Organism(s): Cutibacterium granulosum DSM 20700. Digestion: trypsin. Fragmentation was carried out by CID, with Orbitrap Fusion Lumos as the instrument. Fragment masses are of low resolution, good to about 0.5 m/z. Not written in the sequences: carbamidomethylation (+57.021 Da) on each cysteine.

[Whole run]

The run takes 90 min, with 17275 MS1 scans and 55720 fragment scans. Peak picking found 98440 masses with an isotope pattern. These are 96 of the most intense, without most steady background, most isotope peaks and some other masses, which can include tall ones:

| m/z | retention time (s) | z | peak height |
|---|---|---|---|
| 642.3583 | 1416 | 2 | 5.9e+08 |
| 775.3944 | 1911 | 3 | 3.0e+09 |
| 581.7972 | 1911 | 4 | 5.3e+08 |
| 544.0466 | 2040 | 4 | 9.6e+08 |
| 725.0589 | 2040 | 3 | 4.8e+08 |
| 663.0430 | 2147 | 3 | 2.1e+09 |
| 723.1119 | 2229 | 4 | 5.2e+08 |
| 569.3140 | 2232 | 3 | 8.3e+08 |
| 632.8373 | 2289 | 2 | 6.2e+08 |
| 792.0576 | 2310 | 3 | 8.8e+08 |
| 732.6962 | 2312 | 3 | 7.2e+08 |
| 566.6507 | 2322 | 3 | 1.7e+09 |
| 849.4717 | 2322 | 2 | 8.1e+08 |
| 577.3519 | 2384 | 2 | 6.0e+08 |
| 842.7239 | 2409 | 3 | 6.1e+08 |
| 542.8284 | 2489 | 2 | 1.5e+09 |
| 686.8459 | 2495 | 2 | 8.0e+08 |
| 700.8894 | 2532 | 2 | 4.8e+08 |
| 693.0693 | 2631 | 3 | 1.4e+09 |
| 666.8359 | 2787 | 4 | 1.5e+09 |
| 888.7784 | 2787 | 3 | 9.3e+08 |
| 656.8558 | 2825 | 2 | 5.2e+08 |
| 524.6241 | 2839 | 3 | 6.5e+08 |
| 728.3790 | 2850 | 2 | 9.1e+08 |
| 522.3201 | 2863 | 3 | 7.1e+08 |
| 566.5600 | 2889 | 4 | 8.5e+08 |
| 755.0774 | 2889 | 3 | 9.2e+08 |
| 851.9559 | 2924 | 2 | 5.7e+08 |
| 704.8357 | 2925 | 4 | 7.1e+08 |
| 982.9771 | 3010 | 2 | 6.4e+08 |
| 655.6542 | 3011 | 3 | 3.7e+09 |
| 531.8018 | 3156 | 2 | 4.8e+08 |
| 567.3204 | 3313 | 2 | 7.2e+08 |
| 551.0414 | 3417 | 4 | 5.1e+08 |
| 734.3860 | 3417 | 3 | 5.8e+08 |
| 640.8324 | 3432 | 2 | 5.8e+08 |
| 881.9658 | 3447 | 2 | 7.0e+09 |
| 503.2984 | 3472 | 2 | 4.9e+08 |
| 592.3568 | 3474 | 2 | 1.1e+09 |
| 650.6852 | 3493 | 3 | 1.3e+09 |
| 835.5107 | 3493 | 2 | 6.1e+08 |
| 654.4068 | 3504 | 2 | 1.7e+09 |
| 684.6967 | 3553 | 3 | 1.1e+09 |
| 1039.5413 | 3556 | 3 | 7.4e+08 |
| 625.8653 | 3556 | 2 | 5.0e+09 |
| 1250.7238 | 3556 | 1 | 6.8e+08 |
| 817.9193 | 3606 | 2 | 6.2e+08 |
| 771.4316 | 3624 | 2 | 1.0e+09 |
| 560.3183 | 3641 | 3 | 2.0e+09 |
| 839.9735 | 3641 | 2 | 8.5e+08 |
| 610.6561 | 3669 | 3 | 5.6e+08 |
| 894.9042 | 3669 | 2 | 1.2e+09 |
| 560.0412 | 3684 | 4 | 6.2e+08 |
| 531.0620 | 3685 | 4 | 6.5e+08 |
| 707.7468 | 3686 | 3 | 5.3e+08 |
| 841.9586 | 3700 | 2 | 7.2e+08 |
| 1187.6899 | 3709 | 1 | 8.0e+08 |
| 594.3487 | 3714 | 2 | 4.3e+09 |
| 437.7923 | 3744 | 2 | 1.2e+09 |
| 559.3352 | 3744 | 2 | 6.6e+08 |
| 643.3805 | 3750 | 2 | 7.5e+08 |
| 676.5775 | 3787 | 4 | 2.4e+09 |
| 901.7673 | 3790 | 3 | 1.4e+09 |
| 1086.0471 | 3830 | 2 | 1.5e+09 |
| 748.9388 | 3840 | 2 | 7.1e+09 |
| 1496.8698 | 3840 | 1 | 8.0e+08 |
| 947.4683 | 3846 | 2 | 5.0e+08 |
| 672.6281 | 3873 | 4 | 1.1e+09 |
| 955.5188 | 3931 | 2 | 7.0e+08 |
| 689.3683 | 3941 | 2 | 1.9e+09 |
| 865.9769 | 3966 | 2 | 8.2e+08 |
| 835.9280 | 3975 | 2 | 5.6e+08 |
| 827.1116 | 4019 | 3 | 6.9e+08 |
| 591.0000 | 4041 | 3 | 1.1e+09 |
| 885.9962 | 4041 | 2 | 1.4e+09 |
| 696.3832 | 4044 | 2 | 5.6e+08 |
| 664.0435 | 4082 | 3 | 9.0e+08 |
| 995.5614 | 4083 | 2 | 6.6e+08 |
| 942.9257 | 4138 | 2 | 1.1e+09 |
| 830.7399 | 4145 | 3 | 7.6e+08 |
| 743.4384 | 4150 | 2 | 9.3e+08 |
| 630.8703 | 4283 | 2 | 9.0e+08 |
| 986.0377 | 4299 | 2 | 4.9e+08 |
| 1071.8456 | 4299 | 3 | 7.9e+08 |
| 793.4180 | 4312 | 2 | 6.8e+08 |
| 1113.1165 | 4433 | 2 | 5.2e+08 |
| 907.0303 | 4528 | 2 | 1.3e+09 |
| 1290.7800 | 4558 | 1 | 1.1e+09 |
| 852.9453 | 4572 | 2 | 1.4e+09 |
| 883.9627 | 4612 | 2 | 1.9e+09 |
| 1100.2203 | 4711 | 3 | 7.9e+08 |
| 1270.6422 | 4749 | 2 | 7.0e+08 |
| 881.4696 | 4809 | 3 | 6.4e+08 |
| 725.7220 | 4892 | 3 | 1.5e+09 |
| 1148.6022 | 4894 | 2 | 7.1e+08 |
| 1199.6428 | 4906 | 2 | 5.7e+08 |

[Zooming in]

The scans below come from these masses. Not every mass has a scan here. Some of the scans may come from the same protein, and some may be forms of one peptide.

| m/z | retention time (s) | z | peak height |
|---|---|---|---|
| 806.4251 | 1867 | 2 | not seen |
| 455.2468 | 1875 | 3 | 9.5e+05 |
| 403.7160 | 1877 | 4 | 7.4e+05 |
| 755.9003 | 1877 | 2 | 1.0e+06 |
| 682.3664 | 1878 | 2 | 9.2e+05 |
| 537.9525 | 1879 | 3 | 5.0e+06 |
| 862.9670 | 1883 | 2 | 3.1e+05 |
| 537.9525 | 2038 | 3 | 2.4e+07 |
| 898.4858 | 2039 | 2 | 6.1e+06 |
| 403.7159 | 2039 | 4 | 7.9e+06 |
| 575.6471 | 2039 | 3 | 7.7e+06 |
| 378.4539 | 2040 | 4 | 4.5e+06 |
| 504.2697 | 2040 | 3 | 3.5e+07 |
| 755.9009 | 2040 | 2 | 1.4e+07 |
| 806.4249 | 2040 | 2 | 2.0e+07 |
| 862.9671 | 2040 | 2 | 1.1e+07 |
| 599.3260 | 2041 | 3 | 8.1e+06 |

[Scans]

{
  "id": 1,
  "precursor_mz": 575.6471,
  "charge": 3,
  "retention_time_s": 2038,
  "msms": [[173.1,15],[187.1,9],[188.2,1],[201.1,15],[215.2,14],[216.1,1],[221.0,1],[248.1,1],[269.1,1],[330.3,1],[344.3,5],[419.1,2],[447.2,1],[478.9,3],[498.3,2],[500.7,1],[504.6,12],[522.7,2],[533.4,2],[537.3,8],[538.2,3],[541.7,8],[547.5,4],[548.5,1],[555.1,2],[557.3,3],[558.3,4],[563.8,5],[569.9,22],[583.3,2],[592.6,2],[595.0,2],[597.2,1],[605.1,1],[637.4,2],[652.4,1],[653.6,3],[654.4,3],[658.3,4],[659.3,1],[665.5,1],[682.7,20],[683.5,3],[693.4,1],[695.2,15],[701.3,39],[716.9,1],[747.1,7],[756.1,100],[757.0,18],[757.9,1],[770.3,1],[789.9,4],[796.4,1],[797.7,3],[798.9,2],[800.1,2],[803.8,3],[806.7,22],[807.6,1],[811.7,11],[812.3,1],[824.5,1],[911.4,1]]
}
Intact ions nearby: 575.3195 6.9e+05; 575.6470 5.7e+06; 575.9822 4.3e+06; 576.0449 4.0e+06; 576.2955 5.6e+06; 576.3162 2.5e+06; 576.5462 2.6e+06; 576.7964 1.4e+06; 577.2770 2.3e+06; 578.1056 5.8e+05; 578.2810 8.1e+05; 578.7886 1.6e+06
Rank 1: LTFGNVHGAYKPGHVK
Confidence in the match: firm, 99%
Ion assignments: a2 187.1 | b2 215.2 | b3-H2O 344.3 | y9^2+ 478.9 | y14^3+ 504.6 | y5 537.3 | y5 iso1 538.2 | y10^2+ 547.5 | p-H2O^3+ 569.9 | y13^2+ 682.7 | y14^2+ 756.1 | b15^2+ 789.9 | y15^2+ 806.7

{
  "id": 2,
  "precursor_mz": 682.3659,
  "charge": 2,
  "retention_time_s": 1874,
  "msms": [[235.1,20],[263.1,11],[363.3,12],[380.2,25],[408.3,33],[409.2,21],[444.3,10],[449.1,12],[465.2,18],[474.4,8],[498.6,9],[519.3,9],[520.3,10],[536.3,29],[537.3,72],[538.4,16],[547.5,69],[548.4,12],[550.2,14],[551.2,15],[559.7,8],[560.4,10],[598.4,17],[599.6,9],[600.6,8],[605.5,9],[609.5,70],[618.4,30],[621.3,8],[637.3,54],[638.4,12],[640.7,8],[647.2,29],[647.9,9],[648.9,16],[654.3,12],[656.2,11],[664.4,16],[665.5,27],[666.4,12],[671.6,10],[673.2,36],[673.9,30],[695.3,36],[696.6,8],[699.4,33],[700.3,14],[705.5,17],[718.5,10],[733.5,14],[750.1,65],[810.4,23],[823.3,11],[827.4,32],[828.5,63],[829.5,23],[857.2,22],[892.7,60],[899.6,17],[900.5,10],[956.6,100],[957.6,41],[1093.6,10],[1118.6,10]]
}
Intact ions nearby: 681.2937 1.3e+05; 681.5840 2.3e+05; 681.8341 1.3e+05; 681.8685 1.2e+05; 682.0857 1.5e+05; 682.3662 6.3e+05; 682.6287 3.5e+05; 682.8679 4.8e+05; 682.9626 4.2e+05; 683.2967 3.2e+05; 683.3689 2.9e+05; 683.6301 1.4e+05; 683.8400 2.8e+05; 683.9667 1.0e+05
Relative to scan 1, this peptide measures about 361.20 Da lighter. Shared peaks include that scan's y5 and y10^2+. Shifted by that mass, divided by the ion's charge: scan 1's b15^2+ to 609.5 (b12^2+ here).
Rank 1: GNVHGAYKPGHVK
Confidence in the match: firm, 99%
Ion assignments: a4 380.2 | b4 408.3 | b5 465.2 | b6-NH3 or y5-H2O 519.3 | y5-NH3 520.3 | b6 536.3 | y5 537.3 | y5 iso1 538.4 | y10^2+ 547.5 | b11^2+ 559.7 | b12^2+ 609.5 | y6 665.5 | y6 iso1 666.4 | p-H2O^2+ 673.2 | b7 699.4 | b7 iso1 700.3 | b8-NH3 810.4 | b8 827.4 | y7 828.5 | y7 iso1 829.5 | y8 899.6 | y8 iso1 900.5 | y9 956.6 | y9 iso1 957.6 | y10 1093.6 | b11 1118.6

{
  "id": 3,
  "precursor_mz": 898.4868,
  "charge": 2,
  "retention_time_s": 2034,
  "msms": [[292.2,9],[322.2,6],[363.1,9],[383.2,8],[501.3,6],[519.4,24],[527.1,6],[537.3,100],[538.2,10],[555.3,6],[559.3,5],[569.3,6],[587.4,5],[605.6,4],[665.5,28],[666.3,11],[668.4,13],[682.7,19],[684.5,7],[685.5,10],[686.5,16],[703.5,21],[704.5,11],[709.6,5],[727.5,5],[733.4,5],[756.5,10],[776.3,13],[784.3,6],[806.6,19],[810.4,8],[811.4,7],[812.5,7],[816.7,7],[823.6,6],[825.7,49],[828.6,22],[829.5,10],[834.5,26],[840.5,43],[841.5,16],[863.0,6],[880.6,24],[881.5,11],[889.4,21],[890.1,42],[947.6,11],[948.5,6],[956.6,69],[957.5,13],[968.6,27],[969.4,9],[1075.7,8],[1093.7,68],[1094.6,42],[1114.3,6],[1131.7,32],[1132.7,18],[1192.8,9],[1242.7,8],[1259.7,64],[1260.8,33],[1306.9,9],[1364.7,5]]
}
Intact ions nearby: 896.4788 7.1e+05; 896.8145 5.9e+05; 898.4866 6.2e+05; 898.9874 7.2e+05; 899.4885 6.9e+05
Against scan 1, the neutral mass is about 71.04 Da heavier. The two peak together, so the shorter may have broken off the longer in the ion source. The peaks in common include that scan's y5, y13^2+ and y15^2+. Shifted by that mass, divided by the ion's charge: scan 1's b15^2+ to 825.7 (b16^2+ here).
Rank 1: ALTFGNVHGAYKPGHVK
Confidence in the match: firm, 99%
Ion assignments: y3 383.2 | y5-H2O 519.4 | y5 537.3 | y5 iso1 538.2 | b6-NH3 587.4 | y6 665.5 | y6 iso1 666.3 | y13^2+ 682.7 | b7-H2O 685.5 | b7-NH3 686.5 | b7 703.5 | b7 iso1 704.5 | y15^2+ 806.6 | b8-NH3 823.6 | b16^2+ 825.7 | y7 828.6 | y7 iso1 829.5 | b8 840.5 | b8 iso1 841.5 | y16^2+ 863.0 | b9-NH3 880.6 | b9-NH3 iso1 881.5 | p-H2O^2+ 889.4 | y9 956.6 | y9 iso1 957.5 | b10 968.6 | b10 iso1 969.4 | y10 1093.7 | y10 iso1 1094.6 | b11 1131.7 | b11 iso1 1132.7 | y11 1192.8 | b12-NH3 1242.7 | b12 1259.7 | b12 iso1 1260.8 | y12 1306.9

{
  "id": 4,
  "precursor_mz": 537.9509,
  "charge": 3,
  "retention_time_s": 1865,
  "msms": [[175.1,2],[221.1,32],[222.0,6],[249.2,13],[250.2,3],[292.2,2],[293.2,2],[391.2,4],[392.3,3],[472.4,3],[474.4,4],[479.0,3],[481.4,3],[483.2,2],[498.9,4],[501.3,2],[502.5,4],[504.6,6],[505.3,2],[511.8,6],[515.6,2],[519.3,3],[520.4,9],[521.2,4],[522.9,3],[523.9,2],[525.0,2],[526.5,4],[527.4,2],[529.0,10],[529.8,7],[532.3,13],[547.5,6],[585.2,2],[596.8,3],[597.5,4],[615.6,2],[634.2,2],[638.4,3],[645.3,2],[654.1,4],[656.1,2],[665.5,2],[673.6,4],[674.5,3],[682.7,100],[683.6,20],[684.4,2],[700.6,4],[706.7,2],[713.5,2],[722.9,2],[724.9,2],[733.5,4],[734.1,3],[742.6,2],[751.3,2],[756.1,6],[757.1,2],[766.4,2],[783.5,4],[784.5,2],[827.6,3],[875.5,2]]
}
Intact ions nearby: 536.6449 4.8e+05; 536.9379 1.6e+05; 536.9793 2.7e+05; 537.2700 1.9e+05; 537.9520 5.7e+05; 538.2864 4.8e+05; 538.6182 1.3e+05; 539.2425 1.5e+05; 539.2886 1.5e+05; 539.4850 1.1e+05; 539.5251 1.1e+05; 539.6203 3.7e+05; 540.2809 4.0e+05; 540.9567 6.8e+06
Against scan 1, the neutral mass is about 113.09 Da lighter. The peaks in common include scan 1's y9^2+, y10^2+, y13^2+ and y14^2+. Shifted by that mass, divided by the ion's charge: scan 1's b15^2+ to 733.5 (b14^2+ here).
Rank 1: TFGNVHGAYKPGHVK
Confidence in the match: firm, 99%
Ion assignments: a2 221.1 | b2 249.2 | b9^2+ 474.4 | y9^2+ 479.0 | b5-H2O 501.3 | y5-NH3 520.4 | p-H2O^3+ 532.3 | y10^2+ 547.5 | y13^2+ 682.7 | b14^2+ 733.5 | y14^2+ 756.1

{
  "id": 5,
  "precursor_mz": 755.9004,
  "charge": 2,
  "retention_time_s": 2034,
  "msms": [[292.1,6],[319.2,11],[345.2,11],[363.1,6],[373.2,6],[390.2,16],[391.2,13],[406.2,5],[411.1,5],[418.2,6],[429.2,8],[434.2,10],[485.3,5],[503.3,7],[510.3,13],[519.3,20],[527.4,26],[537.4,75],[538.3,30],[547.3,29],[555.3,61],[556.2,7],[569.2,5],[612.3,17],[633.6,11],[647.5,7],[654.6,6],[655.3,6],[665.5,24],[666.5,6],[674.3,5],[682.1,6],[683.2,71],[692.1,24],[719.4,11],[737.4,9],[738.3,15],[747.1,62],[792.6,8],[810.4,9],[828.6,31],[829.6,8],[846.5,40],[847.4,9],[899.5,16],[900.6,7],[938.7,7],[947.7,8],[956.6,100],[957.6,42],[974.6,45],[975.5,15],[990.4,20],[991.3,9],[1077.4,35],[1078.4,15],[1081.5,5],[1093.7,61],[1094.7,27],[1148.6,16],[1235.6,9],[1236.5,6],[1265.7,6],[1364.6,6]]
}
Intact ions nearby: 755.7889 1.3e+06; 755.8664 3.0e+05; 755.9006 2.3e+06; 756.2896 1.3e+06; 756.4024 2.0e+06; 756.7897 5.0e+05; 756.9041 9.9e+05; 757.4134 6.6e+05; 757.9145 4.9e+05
Relative to scan 2, the neutral mass is about 147.07 Da heavier. The peaks in common include that scan's y5, y6, y7, y8, y9, y10 and y10^2+. Moved by the same mass: that scan's b4 to 555.3 (b5 here), b5 to 612.3 (b6 here), b7 to 846.5 (b8 here), b8 to 974.6 (b9 here), b11 to 1265.7 (b12 here).
Rank 1: FGNVHGAYKPGHVK
Confidence in the match: firm, 99%
Ion assignments: b3 319.2 | b4 418.2 | y5-H2O 519.3 | a5 527.4 | y5 537.4 | y10^2+ 547.3 | b5 555.3 | b5 iso1 556.2 | b6 612.3 | b12^2+ 633.6 | y6-H2O 647.5 | y6 665.5 | p-H2O^2+ 747.1 | y7 828.6 | y7 iso1 829.6 | b8 846.5 | b8 iso1 847.4 | y8 899.5 | y8 iso1 900.6 | y9-H2O 938.7 | y9 956.6 | y9 iso1 957.6 | b9 974.6 | b9 iso1 975.5 | y10 1093.7 | y10 iso1 1094.7 | b12 1265.7 | b13 1364.6

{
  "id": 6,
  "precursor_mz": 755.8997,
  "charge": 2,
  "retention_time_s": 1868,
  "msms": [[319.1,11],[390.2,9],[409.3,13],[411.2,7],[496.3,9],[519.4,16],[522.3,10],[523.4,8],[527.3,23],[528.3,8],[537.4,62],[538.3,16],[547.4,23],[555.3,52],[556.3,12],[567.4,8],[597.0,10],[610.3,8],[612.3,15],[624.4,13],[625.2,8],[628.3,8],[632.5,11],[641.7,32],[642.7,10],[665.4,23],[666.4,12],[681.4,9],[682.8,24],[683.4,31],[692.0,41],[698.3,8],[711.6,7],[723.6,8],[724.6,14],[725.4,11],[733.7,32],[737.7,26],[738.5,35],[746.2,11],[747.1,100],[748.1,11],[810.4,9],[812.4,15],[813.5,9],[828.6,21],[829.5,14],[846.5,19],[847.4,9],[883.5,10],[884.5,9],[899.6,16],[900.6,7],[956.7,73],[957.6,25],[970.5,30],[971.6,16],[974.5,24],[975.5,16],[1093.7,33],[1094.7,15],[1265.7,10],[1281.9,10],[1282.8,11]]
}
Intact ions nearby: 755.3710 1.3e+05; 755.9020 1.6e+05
Same precursor as scan 5, but 3 min earlier. Recurring here: that scan's b12, y5, y6, y7, y8, y9, y10 and y10^2+.
Rank 1: FGNVHGAYKPGHVK
Confidence in the match: firm, 99%
Ion assignments: b3 319.1 | a4 390.2 | y5-H2O 519.4 | a5 527.3 | y5 537.4 | y10^2+ 547.4 | b5 555.3 | b5 iso1 556.3 | y11^2+ 597.0 | b6 612.3 | y6 665.4 | b7 683.4 | p-H2O^2+ 747.1 | y7 828.6 | y7 iso1 829.5 | b8 846.5 | b8 iso1 847.4 | y8 899.6 | y8 iso1 900.6 | y9 956.7 | y9 iso1 957.6 | b9 974.5 | b9 iso1 975.5 | y10 1093.7 | y10 iso1 1094.7 | b12 1265.7

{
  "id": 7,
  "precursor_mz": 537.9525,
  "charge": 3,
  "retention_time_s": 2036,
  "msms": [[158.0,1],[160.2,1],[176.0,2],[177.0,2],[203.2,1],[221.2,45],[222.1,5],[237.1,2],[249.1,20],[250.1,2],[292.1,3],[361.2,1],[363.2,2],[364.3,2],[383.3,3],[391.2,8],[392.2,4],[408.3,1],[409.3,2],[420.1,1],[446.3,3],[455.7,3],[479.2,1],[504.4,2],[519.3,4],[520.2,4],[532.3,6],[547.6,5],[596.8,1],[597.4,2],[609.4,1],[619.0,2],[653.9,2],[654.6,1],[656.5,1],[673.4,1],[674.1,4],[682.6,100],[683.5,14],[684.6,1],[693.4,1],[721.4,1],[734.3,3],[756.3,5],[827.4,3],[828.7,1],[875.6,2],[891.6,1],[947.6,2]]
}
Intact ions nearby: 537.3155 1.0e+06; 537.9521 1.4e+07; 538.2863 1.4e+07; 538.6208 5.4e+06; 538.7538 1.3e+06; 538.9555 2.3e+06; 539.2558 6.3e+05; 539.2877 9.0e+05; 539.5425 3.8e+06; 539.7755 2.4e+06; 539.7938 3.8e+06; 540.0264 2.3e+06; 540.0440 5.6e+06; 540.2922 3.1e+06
The same precursor as scan 4, but 3 min later. The peaks in common include that scan's b2, y10^2+, y13^2+ and y14^2+.
Rank 1: TFGNVHGAYKPGHVK
Confidence in the match: firm, 99%
Ion assignments: a2 221.2 | b2 249.1 | y3 383.3 | y5-NH3 520.2 | p-H2O^3+ 532.3 | y10^2+ 547.6 | y13^2+ 682.6 | y14^2+ 756.3

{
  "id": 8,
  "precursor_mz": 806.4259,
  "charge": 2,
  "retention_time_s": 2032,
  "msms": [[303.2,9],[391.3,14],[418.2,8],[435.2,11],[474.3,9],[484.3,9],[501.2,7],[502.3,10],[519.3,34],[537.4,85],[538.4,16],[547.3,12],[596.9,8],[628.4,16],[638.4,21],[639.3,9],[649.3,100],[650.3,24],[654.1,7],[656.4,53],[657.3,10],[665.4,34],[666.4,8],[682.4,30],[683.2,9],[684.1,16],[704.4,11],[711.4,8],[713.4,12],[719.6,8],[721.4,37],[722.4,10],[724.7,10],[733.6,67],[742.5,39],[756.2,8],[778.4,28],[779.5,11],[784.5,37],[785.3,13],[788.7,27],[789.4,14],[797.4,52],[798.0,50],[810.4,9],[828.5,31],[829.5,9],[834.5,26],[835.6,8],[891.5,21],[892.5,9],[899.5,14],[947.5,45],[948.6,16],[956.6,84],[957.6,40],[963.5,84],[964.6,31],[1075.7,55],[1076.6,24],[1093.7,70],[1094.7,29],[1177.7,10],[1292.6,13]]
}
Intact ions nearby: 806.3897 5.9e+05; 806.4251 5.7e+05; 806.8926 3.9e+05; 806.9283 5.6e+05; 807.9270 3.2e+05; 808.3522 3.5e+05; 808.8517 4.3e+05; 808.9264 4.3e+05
The same neutral mass as scan 7, at another charge and at about the same time. Recurring here: scan 7's y10^2+, y13^2+ and y14^2+.
Rank 1: TFGNVHGAYKPGHVK
Confidence in the match: firm, 99%
Ion assignments: b9^2+ 474.3 | b5-H2O 501.2 | b5-NH3 502.3 | b5 519.3 | y5 537.4 | y5 iso1 538.4 | y10^2+ 547.3 | y11^2+ 596.9 | a6 628.4 | b6-H2O 638.4 | y12^2+ 654.1 | b6 656.4 | b6 iso1 657.3 | y6 665.4 | y6 iso1 666.4 | y13^2+ 682.4 | b13^2+ 684.1 | b7 713.4 | b14^2+ 733.6 | y14^2+ 756.2 | b8 784.5 | b8 iso1 785.3 | p-H2O^2+ 797.4 | y7 828.5 | y7 iso1 829.5 | y8 899.5 | b9 947.5 | b9 iso1 948.6 | y9 956.6 | y9 iso1 957.6 | b10 1075.7 | y10 1093.7 | y10 iso1 1094.7

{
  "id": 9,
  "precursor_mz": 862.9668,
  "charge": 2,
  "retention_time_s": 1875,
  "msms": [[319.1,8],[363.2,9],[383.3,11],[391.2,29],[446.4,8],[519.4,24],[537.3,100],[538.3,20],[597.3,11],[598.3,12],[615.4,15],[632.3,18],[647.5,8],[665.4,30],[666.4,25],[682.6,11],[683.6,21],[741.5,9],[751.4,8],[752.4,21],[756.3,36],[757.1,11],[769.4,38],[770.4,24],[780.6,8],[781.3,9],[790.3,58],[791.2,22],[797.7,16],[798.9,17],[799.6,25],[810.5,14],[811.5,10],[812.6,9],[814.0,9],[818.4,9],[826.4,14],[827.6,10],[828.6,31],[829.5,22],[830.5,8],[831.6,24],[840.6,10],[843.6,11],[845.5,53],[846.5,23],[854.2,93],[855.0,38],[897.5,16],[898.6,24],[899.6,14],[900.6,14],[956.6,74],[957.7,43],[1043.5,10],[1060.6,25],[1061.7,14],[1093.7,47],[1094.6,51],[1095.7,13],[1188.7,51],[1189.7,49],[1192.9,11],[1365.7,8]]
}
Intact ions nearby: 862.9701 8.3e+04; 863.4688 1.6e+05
The same neutral mass as scan 1, at another charge, but 3 min earlier. The peaks in common include that scan's b15^2+, y5, y13^2+ and y14^2+.
Rank 1: LTFGNVHGAYKPGHVK
Confidence in the match: firm, 99%
Ion assignments: y3 383.3 | y5-H2O 519.4 | y5 537.3 | y5 iso1 538.3 | b6-NH3 615.4 | b6 632.3 | y6-H2O 647.5 | y6 665.4 | y13^2+ 682.6 | a7 741.5 | b7-H2O 751.4 | b7-NH3 752.4 | y14^2+ 756.3 | b7 769.4 | b7 iso1 770.4 | b15^2+ 790.3 | y7-H2O 810.5 | b8 826.4 | b8 iso1 827.6 | y7 828.6 | p-H2O^2+ 854.2 | b9 897.5 | y8 899.6 | y9 956.6 | y9 iso1 957.7 | b10-NH3 1043.5 | b10 1060.6 | b10 iso1 1061.7 | y10 1093.7 | b11 1188.7

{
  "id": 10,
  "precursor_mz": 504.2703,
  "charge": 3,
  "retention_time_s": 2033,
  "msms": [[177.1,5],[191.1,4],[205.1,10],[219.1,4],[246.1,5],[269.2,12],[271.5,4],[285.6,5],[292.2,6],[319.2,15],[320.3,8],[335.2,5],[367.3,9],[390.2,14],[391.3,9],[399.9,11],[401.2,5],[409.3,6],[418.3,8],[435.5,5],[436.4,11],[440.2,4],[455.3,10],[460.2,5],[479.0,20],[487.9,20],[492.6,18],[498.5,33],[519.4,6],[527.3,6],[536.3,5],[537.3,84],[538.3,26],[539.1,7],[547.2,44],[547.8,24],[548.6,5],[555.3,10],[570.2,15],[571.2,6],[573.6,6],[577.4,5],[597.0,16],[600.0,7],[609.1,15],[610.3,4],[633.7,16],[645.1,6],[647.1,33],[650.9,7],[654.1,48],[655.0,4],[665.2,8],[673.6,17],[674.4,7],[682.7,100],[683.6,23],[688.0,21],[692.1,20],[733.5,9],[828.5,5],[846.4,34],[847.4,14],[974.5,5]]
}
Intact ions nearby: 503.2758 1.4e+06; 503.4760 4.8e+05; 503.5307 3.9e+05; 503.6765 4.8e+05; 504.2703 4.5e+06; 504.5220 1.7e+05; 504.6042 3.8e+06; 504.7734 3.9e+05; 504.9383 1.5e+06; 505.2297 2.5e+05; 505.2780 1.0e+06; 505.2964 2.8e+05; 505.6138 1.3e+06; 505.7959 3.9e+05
The same neutral mass as scan 5, in a different charge state and at about the same time. Recurring here: scan 5's b3, b4, b5, b8, b9, b12^2+, y5 and y10^2+.
Rank 1: FGNVHGAYKPGHVK
Confidence in the match: firm, 99%
Ion assignments: a2 177.1 | b2 205.1 | y2 246.1 | y5^2+ or b5-H2O^2+ 269.2 | b3 319.2 | a4 390.2 | b4-NH3 401.2 | b4 418.3 | y12^3+ 436.4 | y4 440.2 | y9^2+ or b9-H2O^2+ 479.0 | b9^2+ 487.9 | p-H2O^3+ 498.5 | y5-H2O 519.4 | b10^2+ 536.3 | y5 537.3 | y5 iso1 538.3 | y10^2+ 547.2 | b5 555.3 | y11^2+ 597.0 | b12^2+ 633.7 | y12^2+ 654.1 | y13^2+ or b13^2+ 682.7 | b8 846.4 | b8 iso1 847.4 | b9 974.5

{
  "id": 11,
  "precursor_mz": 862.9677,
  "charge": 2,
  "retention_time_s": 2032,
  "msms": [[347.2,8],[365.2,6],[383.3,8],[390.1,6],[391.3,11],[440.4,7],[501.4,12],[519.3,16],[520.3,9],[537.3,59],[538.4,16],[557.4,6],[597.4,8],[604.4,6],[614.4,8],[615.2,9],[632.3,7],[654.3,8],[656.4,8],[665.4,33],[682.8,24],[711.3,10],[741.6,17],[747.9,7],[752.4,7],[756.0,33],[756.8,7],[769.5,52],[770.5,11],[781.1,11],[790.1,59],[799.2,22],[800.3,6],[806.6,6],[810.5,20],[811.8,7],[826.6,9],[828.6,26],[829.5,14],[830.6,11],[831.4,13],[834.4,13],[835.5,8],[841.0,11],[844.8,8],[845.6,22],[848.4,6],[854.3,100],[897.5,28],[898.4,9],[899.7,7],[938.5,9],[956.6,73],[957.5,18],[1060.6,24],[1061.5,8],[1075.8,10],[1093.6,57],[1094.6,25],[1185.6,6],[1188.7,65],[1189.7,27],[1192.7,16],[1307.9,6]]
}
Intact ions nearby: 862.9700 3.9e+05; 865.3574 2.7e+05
Same neutral mass as scan 1, in a different charge state and at about the same time. The peaks in common include that scan's b15^2+, y5, y14^2+ and y15^2+.
Rank 1: LTFGNVHGAYKPGHVK
Confidence in the match: firm, 99%
Ion assignments: y3 383.3 | a4 391.3 | y4 440.4 | y5-H2O 519.3 | y5 537.3 | y5 iso1 538.4 | a6 604.4 | b6-H2O 614.4 | b6 632.3 | y6 665.4 | b7-NH3 752.4 | y14^2+ 756.0 | b7 769.5 | b7 iso1 770.5 | b15^2+ 790.1 | y15^2+ 806.6 | y7-H2O 810.5 | b8 826.6 | y7 828.6 | y7 iso1 829.5 | p-H2O^2+ 854.3 | b9 897.5 | b9 iso1 898.4 | y9-H2O 938.5 | y9 956.6 | y9 iso1 957.5 | b10 1060.6 | b10 iso1 1061.5 | y10 1093.6 | y10 iso1 1094.6 | b11 1188.7 | b11 iso1 1189.7 | y11 1192.7

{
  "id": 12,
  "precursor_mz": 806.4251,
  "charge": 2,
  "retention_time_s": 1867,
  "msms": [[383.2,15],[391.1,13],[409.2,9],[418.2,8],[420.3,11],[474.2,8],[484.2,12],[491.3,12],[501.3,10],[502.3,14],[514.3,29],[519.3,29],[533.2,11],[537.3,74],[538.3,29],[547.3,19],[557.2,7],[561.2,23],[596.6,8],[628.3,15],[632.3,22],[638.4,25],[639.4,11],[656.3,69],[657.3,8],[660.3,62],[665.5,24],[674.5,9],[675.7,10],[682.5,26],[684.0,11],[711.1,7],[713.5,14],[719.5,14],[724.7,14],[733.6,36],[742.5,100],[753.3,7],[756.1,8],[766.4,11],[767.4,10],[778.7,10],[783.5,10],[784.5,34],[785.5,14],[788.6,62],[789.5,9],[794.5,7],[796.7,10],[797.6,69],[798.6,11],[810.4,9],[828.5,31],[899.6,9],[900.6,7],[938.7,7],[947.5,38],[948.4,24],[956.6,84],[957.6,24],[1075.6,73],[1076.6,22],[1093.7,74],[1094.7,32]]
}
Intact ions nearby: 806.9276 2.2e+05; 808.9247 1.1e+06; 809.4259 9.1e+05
The same neutral mass as scan 7, at another charge, but 3 min earlier. The peaks in common include that scan's y3, y13^2+ and y14^2+.
Rank 1: TFGNVHGAYKPGHVK
Confidence in the match: firm, 99%
Ion assignments: y3 383.2 | b4 420.3 | b9^2+ 474.2 | a5 491.3 | b5-H2O 501.3 | b5-NH3 502.3 | b5 519.3 | y5 537.3 | y5 iso1 538.3 | a6 628.3 | b6-H2O 638.4 | b6 656.3 | b6 iso1 657.3 | y6 665.5 | y13^2+ 682.5 | b7 713.5 | b14^2+ 733.6 | y14^2+ 756.1 | b8-H2O 766.4 | b8 784.5 | b8 iso1 785.5 | p-H2O^2+ 797.6 | y7 828.5 | y8 899.6 | y9-H2O 938.7 | b9 947.5 | b9 iso1 948.4 | y9 956.6 | y9 iso1 957.6 | b10 1075.6 | y10 1093.7 | y10 iso1 1094.7

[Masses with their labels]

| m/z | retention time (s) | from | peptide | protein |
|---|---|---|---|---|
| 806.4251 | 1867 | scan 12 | TFGNVHGAYKPGHVK | Fructose-bisphosphate aldolase (U1GFN0) |
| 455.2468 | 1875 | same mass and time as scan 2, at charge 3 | GNVHGAYKPGHVK | Fructose-bisphosphate aldolase (U1GFN0) |
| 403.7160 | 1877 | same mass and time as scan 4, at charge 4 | TFGNVHGAYKPGHVK | Fructose-bisphosphate aldolase (U1GFN0) |
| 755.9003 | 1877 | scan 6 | FGNVHGAYKPGHVK | Fructose-bisphosphate aldolase (U1GFN0) |
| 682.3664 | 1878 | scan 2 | GNVHGAYKPGHVK | Fructose-bisphosphate aldolase (U1GFN0) |
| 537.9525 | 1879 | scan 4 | TFGNVHGAYKPGHVK | Fructose-bisphosphate aldolase (U1GFN0) |
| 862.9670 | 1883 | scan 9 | LTFGNVHGAYKPGHVK | Fructose-bisphosphate aldolase (U1GFN0) |
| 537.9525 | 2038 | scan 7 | TFGNVHGAYKPGHVK | Fructose-bisphosphate aldolase (U1GFN0) |
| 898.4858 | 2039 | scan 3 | ALTFGNVHGAYKPGHVK | Fructose-bisphosphate aldolase (U1GFN0) |
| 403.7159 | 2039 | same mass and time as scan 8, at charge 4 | TFGNVHGAYKPGHVK | Fructose-bisphosphate aldolase (U1GFN0) |
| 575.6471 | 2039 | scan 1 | LTFGNVHGAYKPGHVK | Fructose-bisphosphate aldolase (U1GFN0) |
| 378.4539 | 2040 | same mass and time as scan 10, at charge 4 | FGNVHGAYKPGHVK | Fructose-bisphosphate aldolase (U1GFN0) |
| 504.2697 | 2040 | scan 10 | FGNVHGAYKPGHVK | Fructose-bisphosphate aldolase (U1GFN0) |
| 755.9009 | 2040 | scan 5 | FGNVHGAYKPGHVK | Fructose-bisphosphate aldolase (U1GFN0) |
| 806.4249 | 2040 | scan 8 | TFGNVHGAYKPGHVK | Fructose-bisphosphate aldolase (U1GFN0) |
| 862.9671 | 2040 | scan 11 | LTFGNVHGAYKPGHVK | Fructose-bisphosphate aldolase (U1GFN0) |
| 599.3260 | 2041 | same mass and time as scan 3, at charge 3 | ALTFGNVHGAYKPGHVK | Fructose-bisphosphate aldolase (U1GFN0) |

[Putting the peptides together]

- Scans 1, 2, 3, 4, 5, 6, 7, 8, 9, 10, 11 and 12: 5 peptides of Fructose-bisphosphate aldolase (H641_04568, U1GFN0). These scans cover residues 205-221 of its 341 residues.